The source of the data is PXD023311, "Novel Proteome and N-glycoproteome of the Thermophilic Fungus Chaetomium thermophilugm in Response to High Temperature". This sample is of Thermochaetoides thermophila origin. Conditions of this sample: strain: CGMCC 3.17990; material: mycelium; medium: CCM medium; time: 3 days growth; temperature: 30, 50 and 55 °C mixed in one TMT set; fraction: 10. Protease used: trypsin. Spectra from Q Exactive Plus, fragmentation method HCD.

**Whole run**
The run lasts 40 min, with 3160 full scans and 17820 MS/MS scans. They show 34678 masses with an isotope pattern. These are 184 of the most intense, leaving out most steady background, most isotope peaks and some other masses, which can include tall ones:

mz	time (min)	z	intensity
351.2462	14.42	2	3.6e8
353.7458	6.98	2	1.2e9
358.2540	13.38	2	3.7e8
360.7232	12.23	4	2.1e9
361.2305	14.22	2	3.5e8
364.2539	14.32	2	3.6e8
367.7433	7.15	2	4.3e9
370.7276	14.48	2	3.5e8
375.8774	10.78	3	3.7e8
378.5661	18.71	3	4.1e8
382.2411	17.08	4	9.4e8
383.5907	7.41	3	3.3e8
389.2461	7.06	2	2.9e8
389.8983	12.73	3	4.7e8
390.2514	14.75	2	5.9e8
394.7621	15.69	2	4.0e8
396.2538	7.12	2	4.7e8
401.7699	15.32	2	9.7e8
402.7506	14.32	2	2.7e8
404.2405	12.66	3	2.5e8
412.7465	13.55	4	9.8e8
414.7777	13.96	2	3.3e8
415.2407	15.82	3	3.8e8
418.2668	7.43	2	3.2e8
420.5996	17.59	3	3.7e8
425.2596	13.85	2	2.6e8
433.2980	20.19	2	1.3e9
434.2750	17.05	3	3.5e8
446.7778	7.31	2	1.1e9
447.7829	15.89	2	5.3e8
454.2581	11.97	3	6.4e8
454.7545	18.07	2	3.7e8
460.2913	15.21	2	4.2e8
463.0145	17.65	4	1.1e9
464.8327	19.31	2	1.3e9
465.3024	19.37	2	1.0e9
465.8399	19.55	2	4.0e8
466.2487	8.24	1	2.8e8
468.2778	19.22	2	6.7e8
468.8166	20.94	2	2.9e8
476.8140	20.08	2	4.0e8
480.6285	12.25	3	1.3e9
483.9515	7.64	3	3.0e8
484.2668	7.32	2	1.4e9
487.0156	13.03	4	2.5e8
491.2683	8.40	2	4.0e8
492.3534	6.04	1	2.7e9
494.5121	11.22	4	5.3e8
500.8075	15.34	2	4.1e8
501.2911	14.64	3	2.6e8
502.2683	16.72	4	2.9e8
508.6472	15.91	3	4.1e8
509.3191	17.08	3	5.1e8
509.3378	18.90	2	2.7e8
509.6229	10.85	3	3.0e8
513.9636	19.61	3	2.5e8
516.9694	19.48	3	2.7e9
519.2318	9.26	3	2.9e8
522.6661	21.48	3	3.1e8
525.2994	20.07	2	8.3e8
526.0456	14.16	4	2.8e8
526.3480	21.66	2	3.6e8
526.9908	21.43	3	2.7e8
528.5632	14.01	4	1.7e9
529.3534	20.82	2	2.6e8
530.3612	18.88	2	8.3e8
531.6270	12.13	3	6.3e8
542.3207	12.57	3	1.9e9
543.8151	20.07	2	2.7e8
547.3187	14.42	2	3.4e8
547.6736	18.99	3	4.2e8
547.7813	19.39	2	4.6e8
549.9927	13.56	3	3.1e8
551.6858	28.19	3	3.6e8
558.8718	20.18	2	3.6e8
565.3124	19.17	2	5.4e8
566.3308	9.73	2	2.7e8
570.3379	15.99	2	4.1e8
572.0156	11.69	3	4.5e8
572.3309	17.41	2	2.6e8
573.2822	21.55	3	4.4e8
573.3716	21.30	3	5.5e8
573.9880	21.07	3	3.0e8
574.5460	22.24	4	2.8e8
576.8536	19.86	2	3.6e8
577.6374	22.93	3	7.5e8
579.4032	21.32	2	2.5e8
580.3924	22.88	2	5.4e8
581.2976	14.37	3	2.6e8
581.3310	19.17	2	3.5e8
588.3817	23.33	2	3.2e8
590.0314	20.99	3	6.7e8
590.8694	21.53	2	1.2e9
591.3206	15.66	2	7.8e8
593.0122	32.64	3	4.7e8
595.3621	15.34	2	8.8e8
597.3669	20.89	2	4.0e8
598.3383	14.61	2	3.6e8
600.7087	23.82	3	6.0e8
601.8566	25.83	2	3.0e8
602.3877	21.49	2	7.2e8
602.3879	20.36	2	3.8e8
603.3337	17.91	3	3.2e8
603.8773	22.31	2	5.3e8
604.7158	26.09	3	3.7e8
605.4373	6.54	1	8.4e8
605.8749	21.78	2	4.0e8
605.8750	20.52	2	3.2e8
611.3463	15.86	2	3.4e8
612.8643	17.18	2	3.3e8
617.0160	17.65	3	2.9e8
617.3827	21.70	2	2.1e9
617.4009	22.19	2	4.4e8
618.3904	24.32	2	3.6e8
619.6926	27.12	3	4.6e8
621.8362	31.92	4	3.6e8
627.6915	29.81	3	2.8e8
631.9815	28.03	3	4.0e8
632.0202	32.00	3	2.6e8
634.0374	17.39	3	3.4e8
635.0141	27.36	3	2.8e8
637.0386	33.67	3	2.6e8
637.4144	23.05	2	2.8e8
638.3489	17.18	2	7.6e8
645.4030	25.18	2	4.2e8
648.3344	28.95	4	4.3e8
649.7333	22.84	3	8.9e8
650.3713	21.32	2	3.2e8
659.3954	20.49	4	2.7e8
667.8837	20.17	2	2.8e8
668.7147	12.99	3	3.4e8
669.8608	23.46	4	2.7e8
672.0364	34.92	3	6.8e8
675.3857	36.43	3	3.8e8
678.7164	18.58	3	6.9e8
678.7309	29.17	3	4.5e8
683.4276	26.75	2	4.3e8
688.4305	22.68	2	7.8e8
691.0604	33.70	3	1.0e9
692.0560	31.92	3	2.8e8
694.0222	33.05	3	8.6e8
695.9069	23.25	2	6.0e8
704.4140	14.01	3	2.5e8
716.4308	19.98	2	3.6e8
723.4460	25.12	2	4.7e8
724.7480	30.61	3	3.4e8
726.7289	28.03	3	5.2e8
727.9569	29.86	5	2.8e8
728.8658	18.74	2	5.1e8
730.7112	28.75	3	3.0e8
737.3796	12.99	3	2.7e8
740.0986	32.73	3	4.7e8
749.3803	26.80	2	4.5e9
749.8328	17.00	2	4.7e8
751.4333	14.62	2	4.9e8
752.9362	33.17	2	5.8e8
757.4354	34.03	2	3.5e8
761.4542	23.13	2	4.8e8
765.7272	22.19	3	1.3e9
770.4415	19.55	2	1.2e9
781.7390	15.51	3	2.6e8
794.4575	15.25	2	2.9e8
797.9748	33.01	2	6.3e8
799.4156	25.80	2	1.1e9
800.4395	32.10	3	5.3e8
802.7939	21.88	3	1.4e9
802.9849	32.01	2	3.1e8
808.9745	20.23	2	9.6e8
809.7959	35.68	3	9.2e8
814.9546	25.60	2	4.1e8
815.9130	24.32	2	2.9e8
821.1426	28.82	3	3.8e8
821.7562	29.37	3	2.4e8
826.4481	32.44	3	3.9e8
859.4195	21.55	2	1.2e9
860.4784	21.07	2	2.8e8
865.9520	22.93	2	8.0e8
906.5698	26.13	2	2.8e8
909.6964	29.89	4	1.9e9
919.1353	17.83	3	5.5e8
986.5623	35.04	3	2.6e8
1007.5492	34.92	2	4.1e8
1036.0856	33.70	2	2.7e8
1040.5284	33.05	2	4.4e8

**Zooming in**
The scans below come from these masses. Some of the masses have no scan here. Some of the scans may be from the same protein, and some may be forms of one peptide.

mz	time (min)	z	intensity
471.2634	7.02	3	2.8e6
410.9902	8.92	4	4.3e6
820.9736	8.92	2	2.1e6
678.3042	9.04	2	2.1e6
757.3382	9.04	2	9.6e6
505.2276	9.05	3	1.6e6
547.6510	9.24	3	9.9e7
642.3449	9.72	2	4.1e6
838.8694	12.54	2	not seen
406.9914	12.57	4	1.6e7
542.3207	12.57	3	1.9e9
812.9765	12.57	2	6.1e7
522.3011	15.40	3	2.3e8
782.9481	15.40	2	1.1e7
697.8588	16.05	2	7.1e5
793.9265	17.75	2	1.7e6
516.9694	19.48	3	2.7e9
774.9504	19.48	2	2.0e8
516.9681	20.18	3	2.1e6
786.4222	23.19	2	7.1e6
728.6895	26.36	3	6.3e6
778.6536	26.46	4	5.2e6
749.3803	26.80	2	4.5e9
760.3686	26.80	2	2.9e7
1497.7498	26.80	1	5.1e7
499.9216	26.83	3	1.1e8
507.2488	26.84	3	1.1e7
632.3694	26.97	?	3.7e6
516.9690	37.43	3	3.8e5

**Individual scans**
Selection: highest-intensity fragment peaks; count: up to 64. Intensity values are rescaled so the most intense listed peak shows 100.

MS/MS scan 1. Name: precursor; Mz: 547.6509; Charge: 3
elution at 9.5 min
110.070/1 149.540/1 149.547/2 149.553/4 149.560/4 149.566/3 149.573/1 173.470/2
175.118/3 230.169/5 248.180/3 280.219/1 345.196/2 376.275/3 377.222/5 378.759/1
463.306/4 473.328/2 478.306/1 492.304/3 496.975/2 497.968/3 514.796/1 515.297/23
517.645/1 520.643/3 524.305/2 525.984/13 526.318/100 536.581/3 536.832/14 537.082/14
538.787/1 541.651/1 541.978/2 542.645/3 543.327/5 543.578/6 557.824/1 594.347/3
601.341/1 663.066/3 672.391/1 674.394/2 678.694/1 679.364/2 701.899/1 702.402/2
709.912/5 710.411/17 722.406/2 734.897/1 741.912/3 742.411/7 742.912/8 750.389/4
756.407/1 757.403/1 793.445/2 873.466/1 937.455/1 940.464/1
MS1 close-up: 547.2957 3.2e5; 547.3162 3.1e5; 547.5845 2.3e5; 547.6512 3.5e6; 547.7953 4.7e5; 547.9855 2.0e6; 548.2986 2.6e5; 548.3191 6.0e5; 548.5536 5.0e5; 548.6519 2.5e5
Fragment annotation:
376.275 → y1 +K(tmt)
463.306 → y2 +S
594.347 → y3 +M
722.406 → y4 +Q
793.445 → y5 +A
524.305 → b6(2+)
515.297 → b6-18(2+)
526.318 → prec-64(3+)
541.651 → prec-18(3+)
541.978 → prec-17(3+)
230.169 → tag ion
Proposed sequence: (tmt)-K(tmt)GGM(ox)AQMSK(tmt)
Assignment confidence: 90%
Other candidates: none found
Protein: Glucanase (CTHT_0031000, G0S477, Chaetomium thermophilum)

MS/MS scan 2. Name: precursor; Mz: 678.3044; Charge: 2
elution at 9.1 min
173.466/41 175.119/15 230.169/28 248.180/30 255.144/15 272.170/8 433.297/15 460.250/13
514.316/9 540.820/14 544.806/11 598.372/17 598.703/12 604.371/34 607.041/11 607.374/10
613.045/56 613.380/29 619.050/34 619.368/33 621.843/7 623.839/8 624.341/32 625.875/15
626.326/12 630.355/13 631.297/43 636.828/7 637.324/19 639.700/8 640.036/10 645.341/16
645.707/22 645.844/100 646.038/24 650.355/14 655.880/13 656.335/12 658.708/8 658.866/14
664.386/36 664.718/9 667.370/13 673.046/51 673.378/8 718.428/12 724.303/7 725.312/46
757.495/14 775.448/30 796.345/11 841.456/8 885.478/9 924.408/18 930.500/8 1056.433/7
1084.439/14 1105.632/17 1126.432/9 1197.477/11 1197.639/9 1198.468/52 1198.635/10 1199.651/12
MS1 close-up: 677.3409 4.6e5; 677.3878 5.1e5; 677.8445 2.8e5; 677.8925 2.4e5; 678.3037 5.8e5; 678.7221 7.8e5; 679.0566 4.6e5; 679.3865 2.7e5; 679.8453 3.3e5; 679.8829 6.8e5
Fragment annotation:
175.119 → y1 +R
272.170 → y2 +P
631.297 → y5 +AQC(cam)
725.312 → b4
796.345 → b5 +A
924.408 → b6 +Q
1084.439 → b7 +C(cam)
255.144 → y2-17
230.169 → tag ion
Proposed sequence: (tmt)-GYC(cam)DAQC(cam)PR
Assignment confidence: 75%
Other candidates: another sequence or form 25%
Protein: Glucanase (CTHT_0031000, G0S477, Chaetomium thermophilum), if the peptide is right

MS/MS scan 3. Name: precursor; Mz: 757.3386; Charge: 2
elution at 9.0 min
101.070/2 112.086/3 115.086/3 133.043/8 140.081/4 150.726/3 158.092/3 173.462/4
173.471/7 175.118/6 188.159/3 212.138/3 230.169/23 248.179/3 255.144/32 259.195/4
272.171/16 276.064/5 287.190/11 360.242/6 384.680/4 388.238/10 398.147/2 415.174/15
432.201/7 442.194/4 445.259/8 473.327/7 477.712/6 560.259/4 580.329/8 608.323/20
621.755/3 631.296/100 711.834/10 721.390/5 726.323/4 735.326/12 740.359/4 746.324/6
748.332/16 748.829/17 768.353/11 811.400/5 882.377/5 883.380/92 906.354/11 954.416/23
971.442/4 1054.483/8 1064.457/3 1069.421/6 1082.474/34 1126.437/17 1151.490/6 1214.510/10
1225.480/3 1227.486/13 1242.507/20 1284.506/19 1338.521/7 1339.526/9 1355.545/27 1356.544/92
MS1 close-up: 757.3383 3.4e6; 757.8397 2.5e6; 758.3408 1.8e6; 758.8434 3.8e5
Fragment annotation:
175.118 → y1 +R
272.171 → y2 +P
432.201 → y3 +C(cam)
560.259 → y4 +Q
631.296 → y5 +A
746.324 → y6 +D
906.354 → y7 +C(cam)
1069.421 → y8 +Y
1126.437 → y9 +G
1227.486 → y10 +T
287.190 → b1 +(tmt)-G
388.238 → b2 +T
445.259 → b3 +G
608.323 → b4 +Y
768.353 → b5 +C(cam)
883.380 → b6 +D
954.416 → b7 +A
1082.474 → b8 +Q
1242.507 → b9 +C(cam)
158.092 → y1-17
255.144 → y2-17
415.174 → y3-17
1064.457 → b8-18
1225.480 → b9-17
259.195 → a1
360.242 → a2
580.329 → a4
740.359 → a5
1054.483 → a8
1214.510 → a9
748.332 → prec-18(2+)
748.829 → prec-17(2+)
276.064 → int. C(cam)D
101.070 → Imm-Q
112.086 → Imm-R-17
133.043 → Imm-C(cam)
230.169 → tag ion
Proposed sequence: (tmt)-GTGYC(cam)DAQC(cam)PR
Assignment confidence: 99%
Other candidates: none found
Protein: Glucanase (CTHT_0031000, G0S477, Chaetomium thermophilum)

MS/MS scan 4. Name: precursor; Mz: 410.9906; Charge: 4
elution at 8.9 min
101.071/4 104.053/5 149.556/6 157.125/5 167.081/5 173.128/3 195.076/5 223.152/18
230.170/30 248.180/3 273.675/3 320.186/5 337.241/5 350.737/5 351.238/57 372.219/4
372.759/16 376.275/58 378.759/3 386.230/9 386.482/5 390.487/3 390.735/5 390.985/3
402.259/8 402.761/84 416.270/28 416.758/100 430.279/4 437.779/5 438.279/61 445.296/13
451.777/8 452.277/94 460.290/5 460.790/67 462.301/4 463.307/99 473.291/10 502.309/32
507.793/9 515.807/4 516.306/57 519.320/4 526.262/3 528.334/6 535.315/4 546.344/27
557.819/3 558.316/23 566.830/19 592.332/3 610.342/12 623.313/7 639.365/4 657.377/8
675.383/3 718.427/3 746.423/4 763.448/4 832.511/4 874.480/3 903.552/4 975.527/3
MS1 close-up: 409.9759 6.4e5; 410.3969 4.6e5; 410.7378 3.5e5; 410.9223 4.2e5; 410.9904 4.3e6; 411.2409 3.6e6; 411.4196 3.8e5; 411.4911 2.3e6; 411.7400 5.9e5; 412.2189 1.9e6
Fragment annotation:
376.275 → y1 +K(tmt)
463.307 → y2 +S
610.342 → y3 +M(ox)
351.238 → b3(2+) +(tmt)-K(tmt)GG
832.511 → b4 +M
416.758 → b4(2+)
903.552 → b5 +A
452.277 → b5(2+)
516.306 → b6(2+) +Q
445.296 → y2-18
223.152 → y2-18(2+)
546.344 → y3-64
592.332 → y3-18
507.793 → b6-17(2+)
101.071 → Imm-Q
104.053 → Imm-M
230.170 → tag ion
Proposed sequence: (tmt)-K(tmt)GGMAQM(ox)SK(tmt)
Assignment confidence: 99%
Other candidates: none found
Protein: Glucanase (CTHT_0031000, G0S477, Chaetomium thermophilum)

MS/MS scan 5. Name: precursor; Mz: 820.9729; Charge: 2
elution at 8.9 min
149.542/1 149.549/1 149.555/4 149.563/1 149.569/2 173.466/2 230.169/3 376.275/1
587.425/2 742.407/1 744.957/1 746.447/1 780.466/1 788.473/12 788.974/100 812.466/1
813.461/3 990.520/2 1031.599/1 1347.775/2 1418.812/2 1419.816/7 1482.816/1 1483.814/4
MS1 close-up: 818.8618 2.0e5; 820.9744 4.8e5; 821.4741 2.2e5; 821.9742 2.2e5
Fragment annotation:
376.275 → y1 +K(tmt)
587.425 → b1 +(tmt)-K(tmt)
1031.599 → b6
990.520 → y8-64
788.974 → prec-64(2+)
812.466 → prec-17(2+)
230.169 → tag ion
Proposed sequence: (tmt)-K(tmt)GGMAQM(ox)SK(tmt)
Assignment confidence: 85%
Other candidates: another sequence or form 15%
Protein: Glucanase (CTHT_0031000, G0S477, Chaetomium thermophilum)

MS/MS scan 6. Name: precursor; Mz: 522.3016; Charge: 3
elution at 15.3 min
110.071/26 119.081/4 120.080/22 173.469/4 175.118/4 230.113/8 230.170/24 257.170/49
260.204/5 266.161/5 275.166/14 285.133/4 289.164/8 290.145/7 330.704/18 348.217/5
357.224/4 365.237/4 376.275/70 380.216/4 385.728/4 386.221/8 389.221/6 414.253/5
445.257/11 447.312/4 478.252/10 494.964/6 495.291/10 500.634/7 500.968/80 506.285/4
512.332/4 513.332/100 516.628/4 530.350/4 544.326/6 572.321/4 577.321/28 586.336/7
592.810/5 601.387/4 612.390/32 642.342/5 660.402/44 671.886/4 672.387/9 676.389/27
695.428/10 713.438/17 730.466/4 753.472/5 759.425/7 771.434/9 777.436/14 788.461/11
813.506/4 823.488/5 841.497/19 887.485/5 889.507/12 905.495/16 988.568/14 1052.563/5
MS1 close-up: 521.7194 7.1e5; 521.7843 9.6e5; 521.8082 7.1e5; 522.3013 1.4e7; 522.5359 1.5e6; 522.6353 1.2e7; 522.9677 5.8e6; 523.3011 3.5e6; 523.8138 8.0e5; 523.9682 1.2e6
Fragment annotation:
376.275 → y1 +K(tmt)
513.332 → y2 +H
257.170 → y2(2+)
660.402 → y3 +F
330.704 → y3(2+)
788.461 → y4 +Q
889.507 → y5 +T
445.257 → y5(2+)
988.568 → y6 +V
544.326 → y7(2+) +V
478.252 → b2 +(tmt)-M(ox)T
577.321 → b3 +V
676.389 → b4 +V
777.436 → b5 +T
905.495 → b6 +Q
1052.563 → b7 +F
771.434 → y4-17
386.221 → y4-17(2+)
586.336 → y8-17(2+)
414.253 → b2-64
612.390 → b4-64
713.438 → b5-64
759.425 → b5-18
841.497 → b6-64
887.485 → b6-18
500.968 → prec-64(3+)
516.628 → prec-17(3+)
230.113 → int. TQ
285.133 → int. FH
110.071 → Imm-H
120.080 → Imm-F
230.170 → tag ion
Proposed sequence: (tmt)-M(ox)TVVTQFHK(tmt)
Assignment confidence: 99%
Other candidates: none found
Protein: Glucanase (CTHT_0031000, G0S477, Chaetomium thermophilum)

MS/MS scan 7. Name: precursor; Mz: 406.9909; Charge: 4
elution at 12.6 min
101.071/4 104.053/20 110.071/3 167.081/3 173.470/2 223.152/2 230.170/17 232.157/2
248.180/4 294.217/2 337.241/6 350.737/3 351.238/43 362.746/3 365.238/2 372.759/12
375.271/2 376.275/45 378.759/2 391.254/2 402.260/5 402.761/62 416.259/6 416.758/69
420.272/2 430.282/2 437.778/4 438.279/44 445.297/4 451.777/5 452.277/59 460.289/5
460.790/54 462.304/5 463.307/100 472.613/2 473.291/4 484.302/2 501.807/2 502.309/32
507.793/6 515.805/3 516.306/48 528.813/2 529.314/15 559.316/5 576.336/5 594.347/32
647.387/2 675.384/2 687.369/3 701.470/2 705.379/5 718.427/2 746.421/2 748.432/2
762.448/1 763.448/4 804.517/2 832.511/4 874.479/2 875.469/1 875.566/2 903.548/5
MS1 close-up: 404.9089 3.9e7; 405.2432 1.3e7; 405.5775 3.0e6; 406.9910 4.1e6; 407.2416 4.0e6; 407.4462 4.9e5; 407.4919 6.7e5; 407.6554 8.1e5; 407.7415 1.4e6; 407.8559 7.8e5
Relative to scan 1, the neutral mass is about 16.00 Da lighter. The peaks in common include that scan's y1, y2 and y3. Moved by the same mass, divided by the ion's charge: scan 1's b6(2+) to 516.306.
Fragment annotation:
376.275 → y1 +K(tmt)
463.307 → y2 +S
232.157 → y2(2+)
594.347 → y3 +M
294.217 → b1(2+) +(tmt)-K(tmt)
701.470 → b3 +GG
351.238 → b3(2+)
832.511 → b4 +M
416.758 → b4(2+)
903.548 → b5 +A
452.277 → b5(2+)
516.306 → b6(2+) +Q
445.297 → y2-18
223.152 → y2-18(2+)
576.336 → y3-18
705.379 → y4-17
507.793 → b6-17(2+)
804.517 → a4
101.071 → Imm-Q
104.053 → Imm-M
230.170 → tag ion
Proposed sequence: (tmt)-K(tmt)GGMAQMSK(tmt)
Assignment confidence: 99%
Other candidates: none found
Protein: Glucanase (CTHT_0031000, G0S477, Chaetomium thermophilum)

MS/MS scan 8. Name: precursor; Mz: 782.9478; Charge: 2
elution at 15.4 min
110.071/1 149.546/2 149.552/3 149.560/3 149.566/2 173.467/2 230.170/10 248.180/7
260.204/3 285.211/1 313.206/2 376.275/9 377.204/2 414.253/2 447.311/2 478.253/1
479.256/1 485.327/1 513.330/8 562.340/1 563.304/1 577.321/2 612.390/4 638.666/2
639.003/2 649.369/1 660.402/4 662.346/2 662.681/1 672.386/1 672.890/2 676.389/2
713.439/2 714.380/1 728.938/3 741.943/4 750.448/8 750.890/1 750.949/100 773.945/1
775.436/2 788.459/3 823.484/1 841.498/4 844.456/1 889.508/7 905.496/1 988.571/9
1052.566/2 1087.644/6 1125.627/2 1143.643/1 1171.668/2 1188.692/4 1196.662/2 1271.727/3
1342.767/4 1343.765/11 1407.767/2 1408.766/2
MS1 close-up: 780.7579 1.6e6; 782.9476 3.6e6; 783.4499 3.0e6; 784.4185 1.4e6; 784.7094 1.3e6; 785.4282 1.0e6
The same neutral mass as scan 6, at another charge and at about the same time. Recurring here: scan 6's b6, b7, y1, y2, y3, y4, y5 and y6.
Fragment annotation:
376.275 → y1 +K(tmt)
513.330 → y2 +H
660.402 → y3 +F
788.459 → y4 +Q
889.508 → y5 +T
988.571 → y6 +V
1087.644 → y7 +V
1188.692 → y8 +T
377.204 → b1 +(tmt)-M(ox)
478.253 → b2 +T
577.321 → b3 +V
676.389 → b4 +V
905.496 → b6 +TQ
1052.566 → b7 +F
1171.668 → y8-17
414.253 → b2-64
612.390 → b4-64
713.439 → b5-64
841.498 → b6-64
1125.627 → b8-64
750.949 → prec-64(2+)
773.945 → prec-18(2+)
110.071 → Imm-H
230.170 → tag ion
Proposed sequence: (tmt)-M(ox)TVVTQFHK(tmt)
Assignment confidence: 99%
Other candidates: none found
Protein: Glucanase (CTHT_0031000, G0S477, Chaetomium thermophilum)

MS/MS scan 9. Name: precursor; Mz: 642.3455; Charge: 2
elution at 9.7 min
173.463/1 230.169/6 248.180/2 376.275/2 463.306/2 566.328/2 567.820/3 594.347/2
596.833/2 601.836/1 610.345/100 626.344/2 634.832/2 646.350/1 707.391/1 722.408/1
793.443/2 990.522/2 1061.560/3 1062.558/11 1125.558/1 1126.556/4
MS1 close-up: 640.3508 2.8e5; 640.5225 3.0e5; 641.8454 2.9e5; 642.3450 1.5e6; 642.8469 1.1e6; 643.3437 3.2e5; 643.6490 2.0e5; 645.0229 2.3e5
Relative to scan 1, this peptide measures about 357.25 Da lighter. The peaks in common include scan 1's y1, y2, y3, y4 and y5.
Fragment annotation:
376.275 → y1 +K(tmt)
463.306 → y2 +S
594.347 → y3 +M
722.408 → y4 +Q
793.443 → y5 +A
626.344 → b5-64
610.345 → prec-64(2+)
230.169 → tag ion
Proposed sequence: (tmt)-GGM(ox)AQMSK(tmt)
Assignment confidence: 90%
Other candidates: none found
Protein: Glucanase (CTHT_0031000, G0S477, Chaetomium thermophilum)

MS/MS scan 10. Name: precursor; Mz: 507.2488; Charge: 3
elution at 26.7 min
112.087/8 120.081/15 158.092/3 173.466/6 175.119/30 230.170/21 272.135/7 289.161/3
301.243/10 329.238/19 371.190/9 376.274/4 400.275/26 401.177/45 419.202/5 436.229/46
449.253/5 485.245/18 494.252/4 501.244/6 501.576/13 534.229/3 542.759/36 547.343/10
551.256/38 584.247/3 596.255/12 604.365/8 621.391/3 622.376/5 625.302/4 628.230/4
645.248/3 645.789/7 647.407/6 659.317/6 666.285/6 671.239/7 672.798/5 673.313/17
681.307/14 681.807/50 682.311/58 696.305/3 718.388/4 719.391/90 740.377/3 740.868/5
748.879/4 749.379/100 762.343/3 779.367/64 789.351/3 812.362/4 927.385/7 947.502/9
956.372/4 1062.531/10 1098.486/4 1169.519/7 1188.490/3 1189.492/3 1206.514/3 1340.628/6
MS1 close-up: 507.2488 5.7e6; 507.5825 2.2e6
Fragment annotation:
175.119 → y1 +R
289.161 → y2 +N
436.229 → y3 +F
551.256 → y4 +D
401.177 → y6(2+) +ID(na)
596.255 → y10(2+)
329.238 → b1 +(tmt)-V
400.275 → b2 +A
547.343 → b3 +F
604.365 → b4 +G
719.391 → b5 +D
158.092 → y1-17
272.135 → y2-17
419.202 → y3-17
534.229 → y4-17
671.239 → y5-17
956.372 → y8-17
301.243 → a1
501.244 → prec-18(3+)
501.576 → prec-17(3+)
112.087 → Imm-R-17
120.081 → Imm-F
230.170 → tag ion
Proposed sequence: (tmt)-VAFGDIDDFNR with a sodium ion in place of a proton (+21.982 Da) (unlocalised)
Assignment confidence: 90%
Other candidates: none found
Protein: Glucanase (CTHT_0031000, G0S477, Chaetomium thermophilum)

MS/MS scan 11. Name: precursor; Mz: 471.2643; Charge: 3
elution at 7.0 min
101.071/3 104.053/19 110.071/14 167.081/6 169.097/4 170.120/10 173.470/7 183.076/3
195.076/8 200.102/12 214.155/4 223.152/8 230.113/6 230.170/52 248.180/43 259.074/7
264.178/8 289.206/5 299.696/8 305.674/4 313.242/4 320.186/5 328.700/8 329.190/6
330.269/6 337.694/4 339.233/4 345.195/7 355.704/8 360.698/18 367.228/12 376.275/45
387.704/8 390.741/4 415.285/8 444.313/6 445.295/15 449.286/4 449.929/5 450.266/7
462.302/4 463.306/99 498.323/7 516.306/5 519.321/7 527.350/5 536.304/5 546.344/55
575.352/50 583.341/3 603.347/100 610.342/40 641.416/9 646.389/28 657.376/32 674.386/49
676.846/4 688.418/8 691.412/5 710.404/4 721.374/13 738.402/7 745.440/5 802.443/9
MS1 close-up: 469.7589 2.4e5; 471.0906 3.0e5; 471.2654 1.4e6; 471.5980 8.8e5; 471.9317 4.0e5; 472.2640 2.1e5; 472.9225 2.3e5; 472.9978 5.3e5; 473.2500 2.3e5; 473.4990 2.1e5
Relative to scan 4, the neutral mass is about 229.16 Da lighter. Shared peaks include that scan's y1, y2 and y3. Moved by the same mass, divided by the ion's charge: that scan's b4 to 603.347, b5 to 674.386, b5(2+) to 337.694.
Fragment annotation:
376.275 → y1 +K(tmt)
463.306 → y2 +S
610.342 → y3 +M(ox)
305.674 → y3(2+)
738.402 → y4 +Q
415.285 → b2 +K(tmt)G
603.347 → b4 +GM
674.386 → b5 +A
337.694 → b5(2+)
802.443 → b6 +Q
445.295 → y2-18
223.152 → y2-18(2+)
546.344 → y3-64
721.374 → y4-17
360.698 → y4-18(2+)
745.440 → y5-64
330.269 → a1
444.313 → a3
575.352 → a4
646.389 → a5
449.929 → prec-64(3+)
200.102 → int. AQ
101.071 → Imm-Q
104.053 → Imm-M
230.170 → tag ion
450.266 → prec-64(3+) M+1
Proposed sequence: K(tmt)GGMAQM(ox)SK(tmt)
Assignment confidence: 70%
Other candidates: (tmt)-KGGMAQM(ox)SK(tmt) 10%; another sequence or form 20%
Protein: Glucanase (CTHT_0031000, G0S477, Chaetomium thermophilum), if the peptide is right

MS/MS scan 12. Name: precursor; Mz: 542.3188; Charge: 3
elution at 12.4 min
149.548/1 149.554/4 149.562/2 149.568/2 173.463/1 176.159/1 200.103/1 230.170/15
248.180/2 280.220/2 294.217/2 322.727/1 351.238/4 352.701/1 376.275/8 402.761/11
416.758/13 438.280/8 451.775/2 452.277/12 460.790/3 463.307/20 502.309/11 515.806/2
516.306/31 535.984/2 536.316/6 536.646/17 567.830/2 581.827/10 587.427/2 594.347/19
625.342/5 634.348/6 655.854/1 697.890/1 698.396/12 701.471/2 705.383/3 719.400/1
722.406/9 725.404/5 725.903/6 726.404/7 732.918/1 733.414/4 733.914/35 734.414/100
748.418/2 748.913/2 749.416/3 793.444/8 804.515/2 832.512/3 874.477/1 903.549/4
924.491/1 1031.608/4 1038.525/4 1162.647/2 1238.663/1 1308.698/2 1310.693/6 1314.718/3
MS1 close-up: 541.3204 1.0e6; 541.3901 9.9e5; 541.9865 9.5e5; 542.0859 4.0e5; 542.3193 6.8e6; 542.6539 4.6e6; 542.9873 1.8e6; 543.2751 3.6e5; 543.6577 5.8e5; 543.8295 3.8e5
The same neutral mass as scan 7, at another charge and at about the same time. Shared peaks include that scan's b4, b4(2+), b5, b5(2+), b6(2+), y1, y2 and y3.
Fragment annotation:
376.275 → y1 +K(tmt)
463.307 → y2 +S
594.347 → y3 +M
722.406 → y4 +Q
793.444 → y5 +A
924.491 → y6 +M
1038.525 → y8 +GG
587.427 → b1 +(tmt)-K(tmt)
294.217 → b1(2+)
322.727 → b2(2+) +G
701.471 → b3 +G
351.238 → b3(2+)
832.512 → b4 +M
416.758 → b4(2+)
903.549 → b5 +A
452.277 → b5(2+)
1031.608 → b6 +Q
516.306 → b6(2+)
1162.647 → b7 +M
581.827 → b7(2+)
625.342 → b8(2+) +S
705.383 → y4-17
352.701 → y4-18(2+)
804.515 → a4
536.316 → prec-18(3+)
536.646 → prec-17(3+)
200.103 → int. AQ
230.170 → tag ion
Proposed sequence: (tmt)-K(tmt)GGMAQMSK(tmt)
Assignment confidence: 99%
Other candidates: none found
Protein: Glucanase (CTHT_0031000, G0S477, Chaetomium thermophilum)

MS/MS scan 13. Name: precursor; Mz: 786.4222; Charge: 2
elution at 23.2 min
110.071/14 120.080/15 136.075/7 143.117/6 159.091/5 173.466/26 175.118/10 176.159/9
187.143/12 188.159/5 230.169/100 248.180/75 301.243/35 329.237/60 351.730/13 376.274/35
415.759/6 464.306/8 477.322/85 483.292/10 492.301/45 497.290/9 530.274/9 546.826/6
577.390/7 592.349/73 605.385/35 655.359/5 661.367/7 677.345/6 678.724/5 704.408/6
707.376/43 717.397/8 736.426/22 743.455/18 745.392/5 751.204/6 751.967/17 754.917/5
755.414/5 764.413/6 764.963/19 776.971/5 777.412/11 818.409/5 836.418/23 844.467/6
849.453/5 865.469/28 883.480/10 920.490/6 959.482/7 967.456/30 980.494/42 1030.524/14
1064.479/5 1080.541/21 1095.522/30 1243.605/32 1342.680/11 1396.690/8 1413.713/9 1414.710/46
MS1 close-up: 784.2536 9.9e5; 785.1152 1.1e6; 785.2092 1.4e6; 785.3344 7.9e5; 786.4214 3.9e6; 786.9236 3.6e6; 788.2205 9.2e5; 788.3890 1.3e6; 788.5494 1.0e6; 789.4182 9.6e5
Fragment annotation:
376.274 → y1 +K(tmt)
477.322 → y2 +T
592.349 → y3 +D
707.376 → y4 +N(deam)
836.418 → y5 +E
967.456 → y6 +M
1080.541 → y7 +L
1243.605 → y8 +Y
329.237 → b1 +(tmt)-V
492.301 → b2 +Y
605.385 → b3 +L
736.426 → b4 +M
865.469 → b5 +E
980.494 → b6 +N(deam)
1095.522 → b7 +D
818.409 → y5-18
301.243 → a1
464.306 → a2
577.390 → a3
777.412 → prec-18(2+)
136.075 → Imm-Y
230.169 → tag ion
Proposed sequence: (tmt)-VYLMEN(deam)DTK(tmt)
Assignment confidence: 99%
Other candidates: none found
Protein: Glucanase (CTHT_0031000, G0S477, Chaetomium thermophilum)

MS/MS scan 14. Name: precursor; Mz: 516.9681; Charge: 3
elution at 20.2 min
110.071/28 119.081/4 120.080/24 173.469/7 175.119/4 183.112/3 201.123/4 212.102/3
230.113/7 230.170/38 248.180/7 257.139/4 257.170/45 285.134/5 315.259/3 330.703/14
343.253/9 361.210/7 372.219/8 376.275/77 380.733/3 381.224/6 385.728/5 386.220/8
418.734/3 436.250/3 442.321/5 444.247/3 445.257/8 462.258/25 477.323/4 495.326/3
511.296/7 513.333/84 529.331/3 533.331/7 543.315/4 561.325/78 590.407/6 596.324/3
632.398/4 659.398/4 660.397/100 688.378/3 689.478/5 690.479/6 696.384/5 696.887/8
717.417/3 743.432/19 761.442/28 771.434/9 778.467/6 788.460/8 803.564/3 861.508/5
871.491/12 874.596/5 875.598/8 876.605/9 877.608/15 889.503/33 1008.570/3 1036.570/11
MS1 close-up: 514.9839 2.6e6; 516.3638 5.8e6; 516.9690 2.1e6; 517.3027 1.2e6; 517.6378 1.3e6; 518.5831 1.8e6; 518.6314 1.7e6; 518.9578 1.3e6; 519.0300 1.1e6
Relative to scan 8, the neutral mass is about 16.00 Da lighter. Recurring here: that scan's y1, y2 and y4. Shifted by that mass: scan 8's b1 to 361.210, b2 to 462.258, b3 to 561.325, b4 to 660.397, b6 to 889.503.
Fragment annotation:
376.275 → y1 +K(tmt)
513.333 → y2 +H
257.170 → y2(2+)
330.703 → y3(2+) +F
788.460 → y4 +Q
445.257 → y5(2+) +T
361.210 → b1 +(tmt)-M
462.258 → b2 +T
561.325 → b3 +V
660.397 → b4 +V
761.442 → b5 +T
889.503 → b6 +Q
1036.570 → b7 +F
495.326 → y2-18
771.434 → y4-17
386.220 → y4-17(2+)
436.250 → y5-18(2+)
444.247 → b2-18
543.315 → b3-18
743.432 → b5-18
871.491 → b6-18
533.331 → a3
632.398 → a4
861.508 → a6
1008.570 → a7
511.296 → prec-17(3+)
183.112 → int. TV-18
201.123 → int. TV
212.102 → int. TQ-18
230.113 → int. TQ
257.139 → int. FH-28
285.134 → int. FH
110.071 → Imm-H
120.080 → Imm-F
230.170 → tag ion
Proposed sequence: (tmt)-MTVVTQFHK(tmt)
Assignment confidence: 99%
Other candidates: none found
Protein: Glucanase (CTHT_0031000, G0S477, Chaetomium thermophilum)

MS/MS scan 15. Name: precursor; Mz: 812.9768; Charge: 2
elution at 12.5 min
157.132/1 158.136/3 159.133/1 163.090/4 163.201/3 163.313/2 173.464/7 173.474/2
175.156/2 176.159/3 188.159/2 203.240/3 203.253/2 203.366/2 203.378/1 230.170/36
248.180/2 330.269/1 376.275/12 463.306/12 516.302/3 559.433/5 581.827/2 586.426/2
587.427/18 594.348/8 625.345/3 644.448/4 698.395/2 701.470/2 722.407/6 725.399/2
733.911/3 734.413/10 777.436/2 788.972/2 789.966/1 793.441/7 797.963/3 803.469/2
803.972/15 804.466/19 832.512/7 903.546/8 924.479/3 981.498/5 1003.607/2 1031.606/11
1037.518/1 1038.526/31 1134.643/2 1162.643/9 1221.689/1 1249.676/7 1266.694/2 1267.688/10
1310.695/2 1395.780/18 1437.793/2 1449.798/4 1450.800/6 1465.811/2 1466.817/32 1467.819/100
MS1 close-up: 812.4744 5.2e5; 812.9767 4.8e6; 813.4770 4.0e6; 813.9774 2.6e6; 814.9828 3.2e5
Same neutral mass as scan 12, in a different charge state and at about the same time. Shared peaks include that scan's b8(2+), y1, y2, y3, y4, y5, y6 and y8.
Fragment annotation:
376.275 → y1 +K(tmt)
463.306 → y2 +S
594.348 → y3 +M
722.407 → y4 +Q
793.441 → y5 +A
924.479 → y6 +M
981.498 → y7 +G
1038.526 → y8 +G
587.427 → b1 +(tmt)-K(tmt)
644.448 → b2 +G
701.470 → b3 +G
832.512 → b4 +M
903.546 → b5 +A
1031.606 → b6 +Q
516.302 → b6(2+)
1162.643 → b7 +M
581.827 → b7(2+)
1249.676 → b8 +S
625.345 → b8(2+)
559.433 → a1
1003.607 → a6
1134.643 → a7
1221.689 → a8
803.972 → prec-18(2+)
804.466 → prec-17(2+)
230.170 → tag ion
Proposed sequence: (tmt)-K(tmt)GGMAQMSK(tmt)
Assignment confidence: 99%
Other candidates: none found
Protein: Glucanase (CTHT_0031000, G0S477, Chaetomium thermophilum)

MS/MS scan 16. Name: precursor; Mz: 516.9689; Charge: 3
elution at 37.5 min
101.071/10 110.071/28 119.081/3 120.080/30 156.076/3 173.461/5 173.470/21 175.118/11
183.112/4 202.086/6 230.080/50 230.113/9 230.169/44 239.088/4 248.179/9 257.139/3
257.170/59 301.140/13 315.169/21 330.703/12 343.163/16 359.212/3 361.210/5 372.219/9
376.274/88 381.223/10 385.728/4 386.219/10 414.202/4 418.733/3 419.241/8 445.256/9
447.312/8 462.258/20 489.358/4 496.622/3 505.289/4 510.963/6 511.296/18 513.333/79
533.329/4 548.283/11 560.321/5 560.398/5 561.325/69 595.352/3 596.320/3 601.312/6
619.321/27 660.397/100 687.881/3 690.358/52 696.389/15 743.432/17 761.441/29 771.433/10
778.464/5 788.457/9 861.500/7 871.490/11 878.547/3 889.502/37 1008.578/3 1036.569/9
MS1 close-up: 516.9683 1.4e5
Same precursor as scan 14, but 17 min later. Shared peaks include scan 14's b6, b7, y1, y2, y2(2+), y3(2+), y4 and y5(2+).
Fragment annotation:
376.274 → y1 +K(tmt)
513.333 → y2 +H
257.170 → y2(2+)
330.703 → y3(2+) +F
788.457 → y4 +Q
445.256 → y5(2+) +T
361.210 → b1 +(tmt)-M
462.258 → b2 +T
561.325 → b3 +V
660.397 → b4 +V
761.441 → b5 +T
889.502 → b6 +Q
1036.569 → b7 +F
771.433 → y4-17
386.219 → y4-17(2+)
743.432 → b5-18
871.490 → b6-18
533.329 → a3
861.500 → a6
1008.578 → a7
510.963 → prec-18(3+)
511.296 → prec-17(3+)
230.113 → int. TQ
101.071 → Imm-Q
110.071 → Imm-H
120.080 → Imm-F
230.169 → tag ion
Proposed sequence: (tmt)-MTVVTQFHK(tmt)
Assignment confidence: 99%
Other candidates: none found
Protein: Glucanase (CTHT_0031000, G0S477, Chaetomium thermophilum)

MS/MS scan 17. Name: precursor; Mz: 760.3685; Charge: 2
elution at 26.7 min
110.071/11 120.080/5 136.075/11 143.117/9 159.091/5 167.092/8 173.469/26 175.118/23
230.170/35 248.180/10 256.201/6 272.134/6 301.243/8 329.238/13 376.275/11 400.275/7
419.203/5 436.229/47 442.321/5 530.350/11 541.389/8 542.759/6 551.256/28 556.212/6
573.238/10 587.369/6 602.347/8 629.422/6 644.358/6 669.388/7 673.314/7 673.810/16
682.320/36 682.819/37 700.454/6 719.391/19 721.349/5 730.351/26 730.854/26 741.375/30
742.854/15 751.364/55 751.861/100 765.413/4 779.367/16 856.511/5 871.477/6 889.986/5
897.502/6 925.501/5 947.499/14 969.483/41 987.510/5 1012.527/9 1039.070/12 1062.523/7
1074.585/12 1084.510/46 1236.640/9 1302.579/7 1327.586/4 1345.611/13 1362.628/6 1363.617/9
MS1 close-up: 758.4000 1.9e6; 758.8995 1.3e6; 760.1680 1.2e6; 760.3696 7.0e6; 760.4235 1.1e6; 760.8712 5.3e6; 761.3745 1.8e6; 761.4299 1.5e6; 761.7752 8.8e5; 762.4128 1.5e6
Same neutral mass as scan 10, in a different charge state and at about the same time. The peaks in common include that scan's b1, b2, b5, y1, y3 and y4.
Fragment annotation:
175.118 → y1 +R
436.229 → y3 +FN
551.256 → y4 +D
329.238 → b1 +(tmt)-V
400.275 → b2 +A
719.391 → b5 +FGD
969.483 → b7 +ID(na)
1084.510 → b8 +D
1345.611 → b10 +FN
272.134 → y2-17
419.203 → y3-17
301.243 → a1
751.364 → prec-18(2+)
751.861 → prec-17(2+)
120.080 → Imm-F
230.170 → tag ion
Proposed sequence: (tmt)-VAFGDIDDFNR with a sodium ion in place of a proton (+21.982 Da); the site is not settled
Assignment confidence: 90%
Other candidates: none found
Protein: Glucanase (CTHT_0031000, G0S477, Chaetomium thermophilum)

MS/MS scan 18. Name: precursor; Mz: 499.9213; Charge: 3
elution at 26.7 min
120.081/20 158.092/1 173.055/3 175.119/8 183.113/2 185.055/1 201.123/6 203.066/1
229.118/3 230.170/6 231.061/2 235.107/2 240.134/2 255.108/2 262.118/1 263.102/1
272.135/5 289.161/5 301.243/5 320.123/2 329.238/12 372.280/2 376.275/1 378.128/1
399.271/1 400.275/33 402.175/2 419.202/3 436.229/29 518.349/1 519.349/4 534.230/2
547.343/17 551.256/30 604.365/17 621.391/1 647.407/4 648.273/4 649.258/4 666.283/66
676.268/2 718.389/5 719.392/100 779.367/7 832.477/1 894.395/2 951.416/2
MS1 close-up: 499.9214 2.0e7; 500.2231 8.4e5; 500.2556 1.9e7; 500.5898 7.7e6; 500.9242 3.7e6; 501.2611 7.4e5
Against scan 17, this peptide measures about 21.98 Da lighter. Shared peaks include scan 17's b1, b2, b5, y1, y3 and y4.
Fragment annotation:
175.119 → y1 +R
289.161 → y2 +N
436.229 → y3 +F
551.256 → y4 +D
666.283 → y5 +D
779.367 → y6 +I
894.395 → y7 +D
951.416 → y8 +G
329.238 → b1 +(tmt)-V
400.275 → b2 +A
547.343 → b3 +F
604.365 → b4 +G
719.392 → b5 +D
832.477 → b6 +I
158.092 → y1-17
272.135 → y2-17
419.202 → y3-17
534.230 → y4-17
648.273 → y5-18
649.258 → y5-17
301.243 → a1
372.280 → a2
519.349 → a3
173.055 → int. GD
201.123 → int. DI-28
203.066 → int. DD-28
229.118 → int. DI
231.061 → int. DD
235.107 → int. DF-28
262.118 → int. FN
263.102 → int. DF
320.123 → int. FGD
378.128 → int. DDF
120.081 → Imm-F
230.170 → tag ion
Proposed sequence: (tmt)-VAFGDIDDFNR
Assignment confidence: 99%
Other candidates: none found
Protein: Glucanase (CTHT_0031000, G0S477, Chaetomium thermophilum)

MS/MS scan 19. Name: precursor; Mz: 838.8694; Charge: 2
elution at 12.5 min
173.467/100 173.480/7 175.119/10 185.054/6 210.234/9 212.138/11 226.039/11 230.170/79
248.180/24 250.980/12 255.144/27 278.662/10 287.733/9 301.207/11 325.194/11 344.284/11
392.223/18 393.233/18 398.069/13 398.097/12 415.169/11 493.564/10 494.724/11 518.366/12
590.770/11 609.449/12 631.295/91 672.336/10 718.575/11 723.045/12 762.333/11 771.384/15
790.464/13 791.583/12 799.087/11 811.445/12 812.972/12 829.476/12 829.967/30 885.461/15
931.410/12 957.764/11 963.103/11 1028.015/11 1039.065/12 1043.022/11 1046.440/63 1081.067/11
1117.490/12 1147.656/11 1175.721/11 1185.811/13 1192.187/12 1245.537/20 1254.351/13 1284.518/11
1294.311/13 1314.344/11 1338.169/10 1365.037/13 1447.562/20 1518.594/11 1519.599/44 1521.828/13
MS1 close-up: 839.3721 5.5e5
Against scan 3, the neutral mass is about 163.06 Da heavier. Shared peaks include that scan's y1 and y5. Moved by the same mass: that scan's b4 to 771.384 (b5 here), b5 to 931.410 (b6 here), b6 to 1046.440 (b7 here), b7 to 1117.490 (b8 here), b8 to 1245.537 (b9 here).
Fragment annotation:
175.119 → y1 +R
631.295 → y5
1284.518 → y11
393.233 → b1 +(tmt)-Y
771.384 → b5
931.410 → b6 +C(cam)
1046.440 → b7 +D
1117.490 → b8 +A
1245.537 → b9 +Q
255.144 → y2-17
415.169 → y3-17
230.170 → tag ion
Proposed sequence: (tmt)-YGTGYC(cam)DAQC(cam)PR
Assignment confidence: 99%
Other candidates: none found
Protein: Glucanase (CTHT_0031000, G0S477, Chaetomium thermophilum)

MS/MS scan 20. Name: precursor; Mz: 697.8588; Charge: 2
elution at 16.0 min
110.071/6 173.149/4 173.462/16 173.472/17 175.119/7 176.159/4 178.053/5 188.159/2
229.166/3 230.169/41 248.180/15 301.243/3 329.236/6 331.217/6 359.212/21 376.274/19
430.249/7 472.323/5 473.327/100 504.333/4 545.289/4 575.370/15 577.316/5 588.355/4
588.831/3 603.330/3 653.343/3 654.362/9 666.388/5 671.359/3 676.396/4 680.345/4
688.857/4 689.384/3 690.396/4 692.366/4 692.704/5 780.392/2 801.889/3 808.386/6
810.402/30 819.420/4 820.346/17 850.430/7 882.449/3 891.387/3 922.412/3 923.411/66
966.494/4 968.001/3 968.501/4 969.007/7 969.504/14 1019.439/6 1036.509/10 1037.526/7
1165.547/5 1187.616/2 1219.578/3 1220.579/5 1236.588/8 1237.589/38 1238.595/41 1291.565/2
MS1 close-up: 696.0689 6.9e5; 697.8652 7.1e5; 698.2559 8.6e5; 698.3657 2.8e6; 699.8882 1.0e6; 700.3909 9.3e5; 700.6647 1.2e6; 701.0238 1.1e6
Fragment annotation:
376.274 → y1 +K(tmt)
504.333 → y2 +Q
575.370 → y3 +A
690.396 → y4 +D
850.430 → y5 +C(cam)
1036.509 → y6 +W
359.212 → b1 +(tmt)-E
545.289 → b2 +W
820.346 → b4 +C(cam)D
891.387 → b5 +A
1019.439 → b6 +Q
331.217 → a1
688.857 → prec-18(2+)
230.169 → tag ion
Proposed sequence: (tmt)-EWC(cam)DAQK(tmt)
Assignment confidence: 99%
Other candidates: none found
Protein: Glucanase (CTHT_0031000, G0S477, Chaetomium thermophilum)

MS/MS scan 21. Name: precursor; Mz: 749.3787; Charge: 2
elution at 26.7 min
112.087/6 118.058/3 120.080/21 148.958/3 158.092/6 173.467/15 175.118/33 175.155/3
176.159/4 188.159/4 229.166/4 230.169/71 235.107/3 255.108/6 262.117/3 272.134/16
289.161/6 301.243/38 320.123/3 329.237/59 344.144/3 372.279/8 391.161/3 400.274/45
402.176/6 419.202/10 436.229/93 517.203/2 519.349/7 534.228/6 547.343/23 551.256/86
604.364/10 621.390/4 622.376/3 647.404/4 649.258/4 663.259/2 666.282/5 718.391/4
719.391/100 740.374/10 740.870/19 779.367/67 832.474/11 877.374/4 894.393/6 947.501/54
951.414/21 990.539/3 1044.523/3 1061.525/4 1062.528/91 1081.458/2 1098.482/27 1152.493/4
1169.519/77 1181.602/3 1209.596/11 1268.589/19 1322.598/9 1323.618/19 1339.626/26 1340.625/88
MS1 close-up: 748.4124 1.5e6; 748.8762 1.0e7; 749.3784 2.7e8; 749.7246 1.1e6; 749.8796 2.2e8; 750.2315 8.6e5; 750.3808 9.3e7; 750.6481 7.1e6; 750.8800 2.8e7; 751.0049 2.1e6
The same neutral mass as scan 18, in a different charge state and at about the same time. The peaks in common include scan 18's y1, y2, y3, y4, y5, y6, y7 and y8.
Fragment annotation:
175.118 → y1 +R
289.161 → y2 +N
436.229 → y3 +F
551.256 → y4 +D
666.282 → y5 +D
779.367 → y6 +I
894.393 → y7 +D
951.414 → y8 +G
1098.482 → y9 +F
1169.519 → y10 +A
329.237 → b1 +(tmt)-V
400.274 → b2 +A
547.343 → b3 +F
604.364 → b4 +G
719.391 → b5 +D
832.474 → b6 +I
947.501 → b7 +D
1062.528 → b8 +D
1209.596 → b9 +F
158.092 → y1-17
272.134 → y2-17
419.202 → y3-17
534.228 → y4-17
649.258 → y5-17
877.374 → y7-17
1081.458 → y9-17
1152.493 → y10-17
1044.523 → b8-18
301.243 → a1
372.279 → a2
519.349 → a3
1181.602 → a9
740.374 → prec-18(2+)
740.870 → prec-17(2+)
262.117 → int. FN
320.123 → int. FGD
344.144 → int. DID
391.161 → int. AFGD
112.087 → Imm-R-17
120.080 → Imm-F
230.169 → tag ion
Proposed sequence: (tmt)-VAFGDIDDFNR
Assignment confidence: 99%
Other candidates: none found
Protein: Glucanase (CTHT_0031000, G0S477, Chaetomium thermophilum)

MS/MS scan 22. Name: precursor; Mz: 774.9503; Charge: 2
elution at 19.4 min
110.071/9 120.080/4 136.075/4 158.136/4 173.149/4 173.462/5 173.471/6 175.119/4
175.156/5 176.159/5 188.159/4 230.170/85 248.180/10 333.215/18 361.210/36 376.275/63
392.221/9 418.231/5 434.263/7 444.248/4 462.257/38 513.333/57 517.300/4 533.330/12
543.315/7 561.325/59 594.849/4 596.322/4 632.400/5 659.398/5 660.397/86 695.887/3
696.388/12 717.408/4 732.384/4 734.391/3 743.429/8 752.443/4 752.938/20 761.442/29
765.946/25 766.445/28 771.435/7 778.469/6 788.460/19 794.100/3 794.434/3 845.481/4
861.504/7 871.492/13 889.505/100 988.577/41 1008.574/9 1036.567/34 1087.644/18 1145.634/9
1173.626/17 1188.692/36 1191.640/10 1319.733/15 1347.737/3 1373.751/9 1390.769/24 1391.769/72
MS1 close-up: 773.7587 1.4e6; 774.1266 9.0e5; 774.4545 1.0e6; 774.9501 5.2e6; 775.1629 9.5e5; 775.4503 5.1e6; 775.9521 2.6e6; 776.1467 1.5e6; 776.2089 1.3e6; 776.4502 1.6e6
Same neutral mass as scan 16, at another charge, but 18 min earlier. Shared peaks include that scan's b3, b4, b5, b6, b7, y1, y2 and y4.
Fragment annotation:
376.275 → y1 +K(tmt)
513.333 → y2 +H
788.460 → y4 +QF
988.577 → y6 +VT
1087.644 → y7 +V
1188.692 → y8 +T
594.849 → y8(2+)
361.210 → b1 +(tmt)-M
462.257 → b2 +T
561.325 → b3 +V
660.397 → b4 +V
761.442 → b5 +T
889.505 → b6 +Q
1036.567 → b7 +F
1173.626 → b8 +H
771.435 → y4-17
444.248 → b2-18
543.315 → b3-18
743.429 → b5-18
871.492 → b6-18
333.215 → a1
434.263 → a2
533.330 → a3
632.400 → a4
861.504 → a6
1008.574 → a7
1145.634 → a8
765.946 → prec-18(2+)
110.071 → Imm-H
120.080 → Imm-F
230.170 → tag ion
766.445 → prec-18(2+) M+1
Proposed sequence: (tmt)-MTVVTQFHK(tmt)
Assignment confidence: 99%
Other candidates: none found
Protein: Glucanase (CTHT_0031000, G0S477, Chaetomium thermophilum)

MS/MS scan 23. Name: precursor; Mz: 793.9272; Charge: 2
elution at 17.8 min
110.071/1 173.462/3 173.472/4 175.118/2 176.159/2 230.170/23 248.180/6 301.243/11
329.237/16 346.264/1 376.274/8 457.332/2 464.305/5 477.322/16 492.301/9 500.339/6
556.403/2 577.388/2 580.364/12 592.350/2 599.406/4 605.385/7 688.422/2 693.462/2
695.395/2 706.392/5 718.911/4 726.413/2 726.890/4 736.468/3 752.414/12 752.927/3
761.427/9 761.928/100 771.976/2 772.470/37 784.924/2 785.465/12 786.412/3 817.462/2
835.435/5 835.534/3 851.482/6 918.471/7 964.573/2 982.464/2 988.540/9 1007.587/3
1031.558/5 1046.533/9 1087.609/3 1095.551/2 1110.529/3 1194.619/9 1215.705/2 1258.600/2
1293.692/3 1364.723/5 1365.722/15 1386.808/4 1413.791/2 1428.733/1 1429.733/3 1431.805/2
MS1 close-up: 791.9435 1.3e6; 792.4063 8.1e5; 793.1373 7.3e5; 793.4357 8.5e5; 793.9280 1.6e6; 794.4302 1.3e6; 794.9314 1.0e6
Against scan 13, this peptide measures about 15.01 Da heavier. Recurring here: scan 13's b1, b2, b3, y1, y2 and y3. Moved by the same mass: that scan's b7 to 1110.529, y6 to 982.464, y7 to 1095.551, y8 to 1258.600.
Fragment annotation:
376.274 → y1 +K(tmt)
477.322 → y2 +T
592.350 → y3 +D
706.392 → y4 +N
835.435 → y5 +E
982.464 → y6 +M(ox)
1095.551 → y7 +L
1258.600 → y8 +Y
329.237 → b1 +(tmt)-V
492.301 → b2 +Y
605.385 → b3 +L
752.414 → b4 +M(ox)
1110.529 → b7 +END
918.471 → y6-64
1031.558 → y7-64
1194.619 → y8-64
688.422 → b4-64
817.462 → b5-64
1046.533 → b7-64
301.243 → a1
464.305 → a2
577.388 → a3
761.928 → prec-64(2+)
784.924 → prec-18(2+)
230.170 → tag ion
Proposed sequence: (tmt)-VYLM(ox)ENDTK(tmt)
Assignment confidence: 99%
Other candidates: none found
Protein: Glucanase (CTHT_0031000, G0S477, Chaetomium thermophilum)

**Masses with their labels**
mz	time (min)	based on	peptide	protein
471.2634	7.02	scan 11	K(tmt)GGMAQM(ox)SK(tmt) (uncertain)	Glucanase (G0S477), if the peptide is right
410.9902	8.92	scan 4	(tmt)-K(tmt)GGMAQM(ox)SK(tmt)	Glucanase (G0S477)
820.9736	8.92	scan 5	(tmt)-K(tmt)GGMAQM(ox)SK(tmt)	Glucanase (G0S477)
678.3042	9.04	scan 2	(tmt)-GYC(cam)DAQC(cam)PR (uncertain)	Glucanase (G0S477), if the peptide is right
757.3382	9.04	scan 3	(tmt)-GTGYC(cam)DAQC(cam)PR	Glucanase (G0S477)
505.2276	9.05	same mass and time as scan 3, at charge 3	(tmt)-GTGYC(cam)DAQC(cam)PR	Glucanase (G0S477)
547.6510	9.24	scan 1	(tmt)-K(tmt)GGM(ox)AQMSK(tmt)	Glucanase (G0S477)
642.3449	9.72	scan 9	(tmt)-GGM(ox)AQMSK(tmt)	Glucanase (G0S477)
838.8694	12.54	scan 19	(tmt)-YGTGYC(cam)DAQC(cam)PR	Glucanase (G0S477)
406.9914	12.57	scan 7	(tmt)-K(tmt)GGMAQMSK(tmt)	Glucanase (G0S477)
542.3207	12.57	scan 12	(tmt)-K(tmt)GGMAQMSK(tmt)	Glucanase (G0S477)
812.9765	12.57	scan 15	(tmt)-K(tmt)GGMAQMSK(tmt)	Glucanase (G0S477)
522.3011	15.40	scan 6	(tmt)-M(ox)TVVTQFHK(tmt)	Glucanase (G0S477)
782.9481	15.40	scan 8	(tmt)-M(ox)TVVTQFHK(tmt)	Glucanase (G0S477)
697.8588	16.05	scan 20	(tmt)-EWC(cam)DAQK(tmt)	Glucanase (G0S477)
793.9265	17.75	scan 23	(tmt)-VYLM(ox)ENDTK(tmt)	Glucanase (G0S477)
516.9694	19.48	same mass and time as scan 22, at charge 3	(tmt)-MTVVTQFHK(tmt)	Glucanase (G0S477)
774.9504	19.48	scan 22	(tmt)-MTVVTQFHK(tmt)	Glucanase (G0S477)
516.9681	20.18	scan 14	(tmt)-MTVVTQFHK(tmt)	Glucanase (G0S477)
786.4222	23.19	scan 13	(tmt)-VYLMEN(deam)DTK(tmt)	Glucanase (G0S477)
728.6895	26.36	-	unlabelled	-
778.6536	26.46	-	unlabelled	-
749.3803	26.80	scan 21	(tmt)-VAFGDIDDFNR	Glucanase (G0S477)
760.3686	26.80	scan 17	(tmt)-VAFGDIDDFNR with a sodium ion in place of a proton (+21.982 Da) (unlocalised)	Glucanase (G0S477)
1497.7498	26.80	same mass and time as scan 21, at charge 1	(tmt)-VAFGDIDDFNR	Glucanase (G0S477)
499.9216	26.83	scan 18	(tmt)-VAFGDIDDFNR	Glucanase (G0S477)
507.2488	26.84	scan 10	(tmt)-VAFGDIDDFNR and a sodium ion in place of a proton (+21.982 Da), position not fixed by the fragments	Glucanase (G0S477)
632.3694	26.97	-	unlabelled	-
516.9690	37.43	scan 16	(tmt)-MTVVTQFHK(tmt)	Glucanase (G0S477)

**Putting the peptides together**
- Scans 1, 3, 4, 5, 6, 7, 8, 9, 10, 12, 13, 14, 15, 16, 17, 18, 19, 20, 21, 22 and 23: 8 peptides of Glucanase (CTHT_0031000, G0S477, Chaetomium thermophilum). These scans cover residues 127-135, 186-197, 305-313 and 351-377 of its 530 residues. Scans 2 and 11 may belong here too.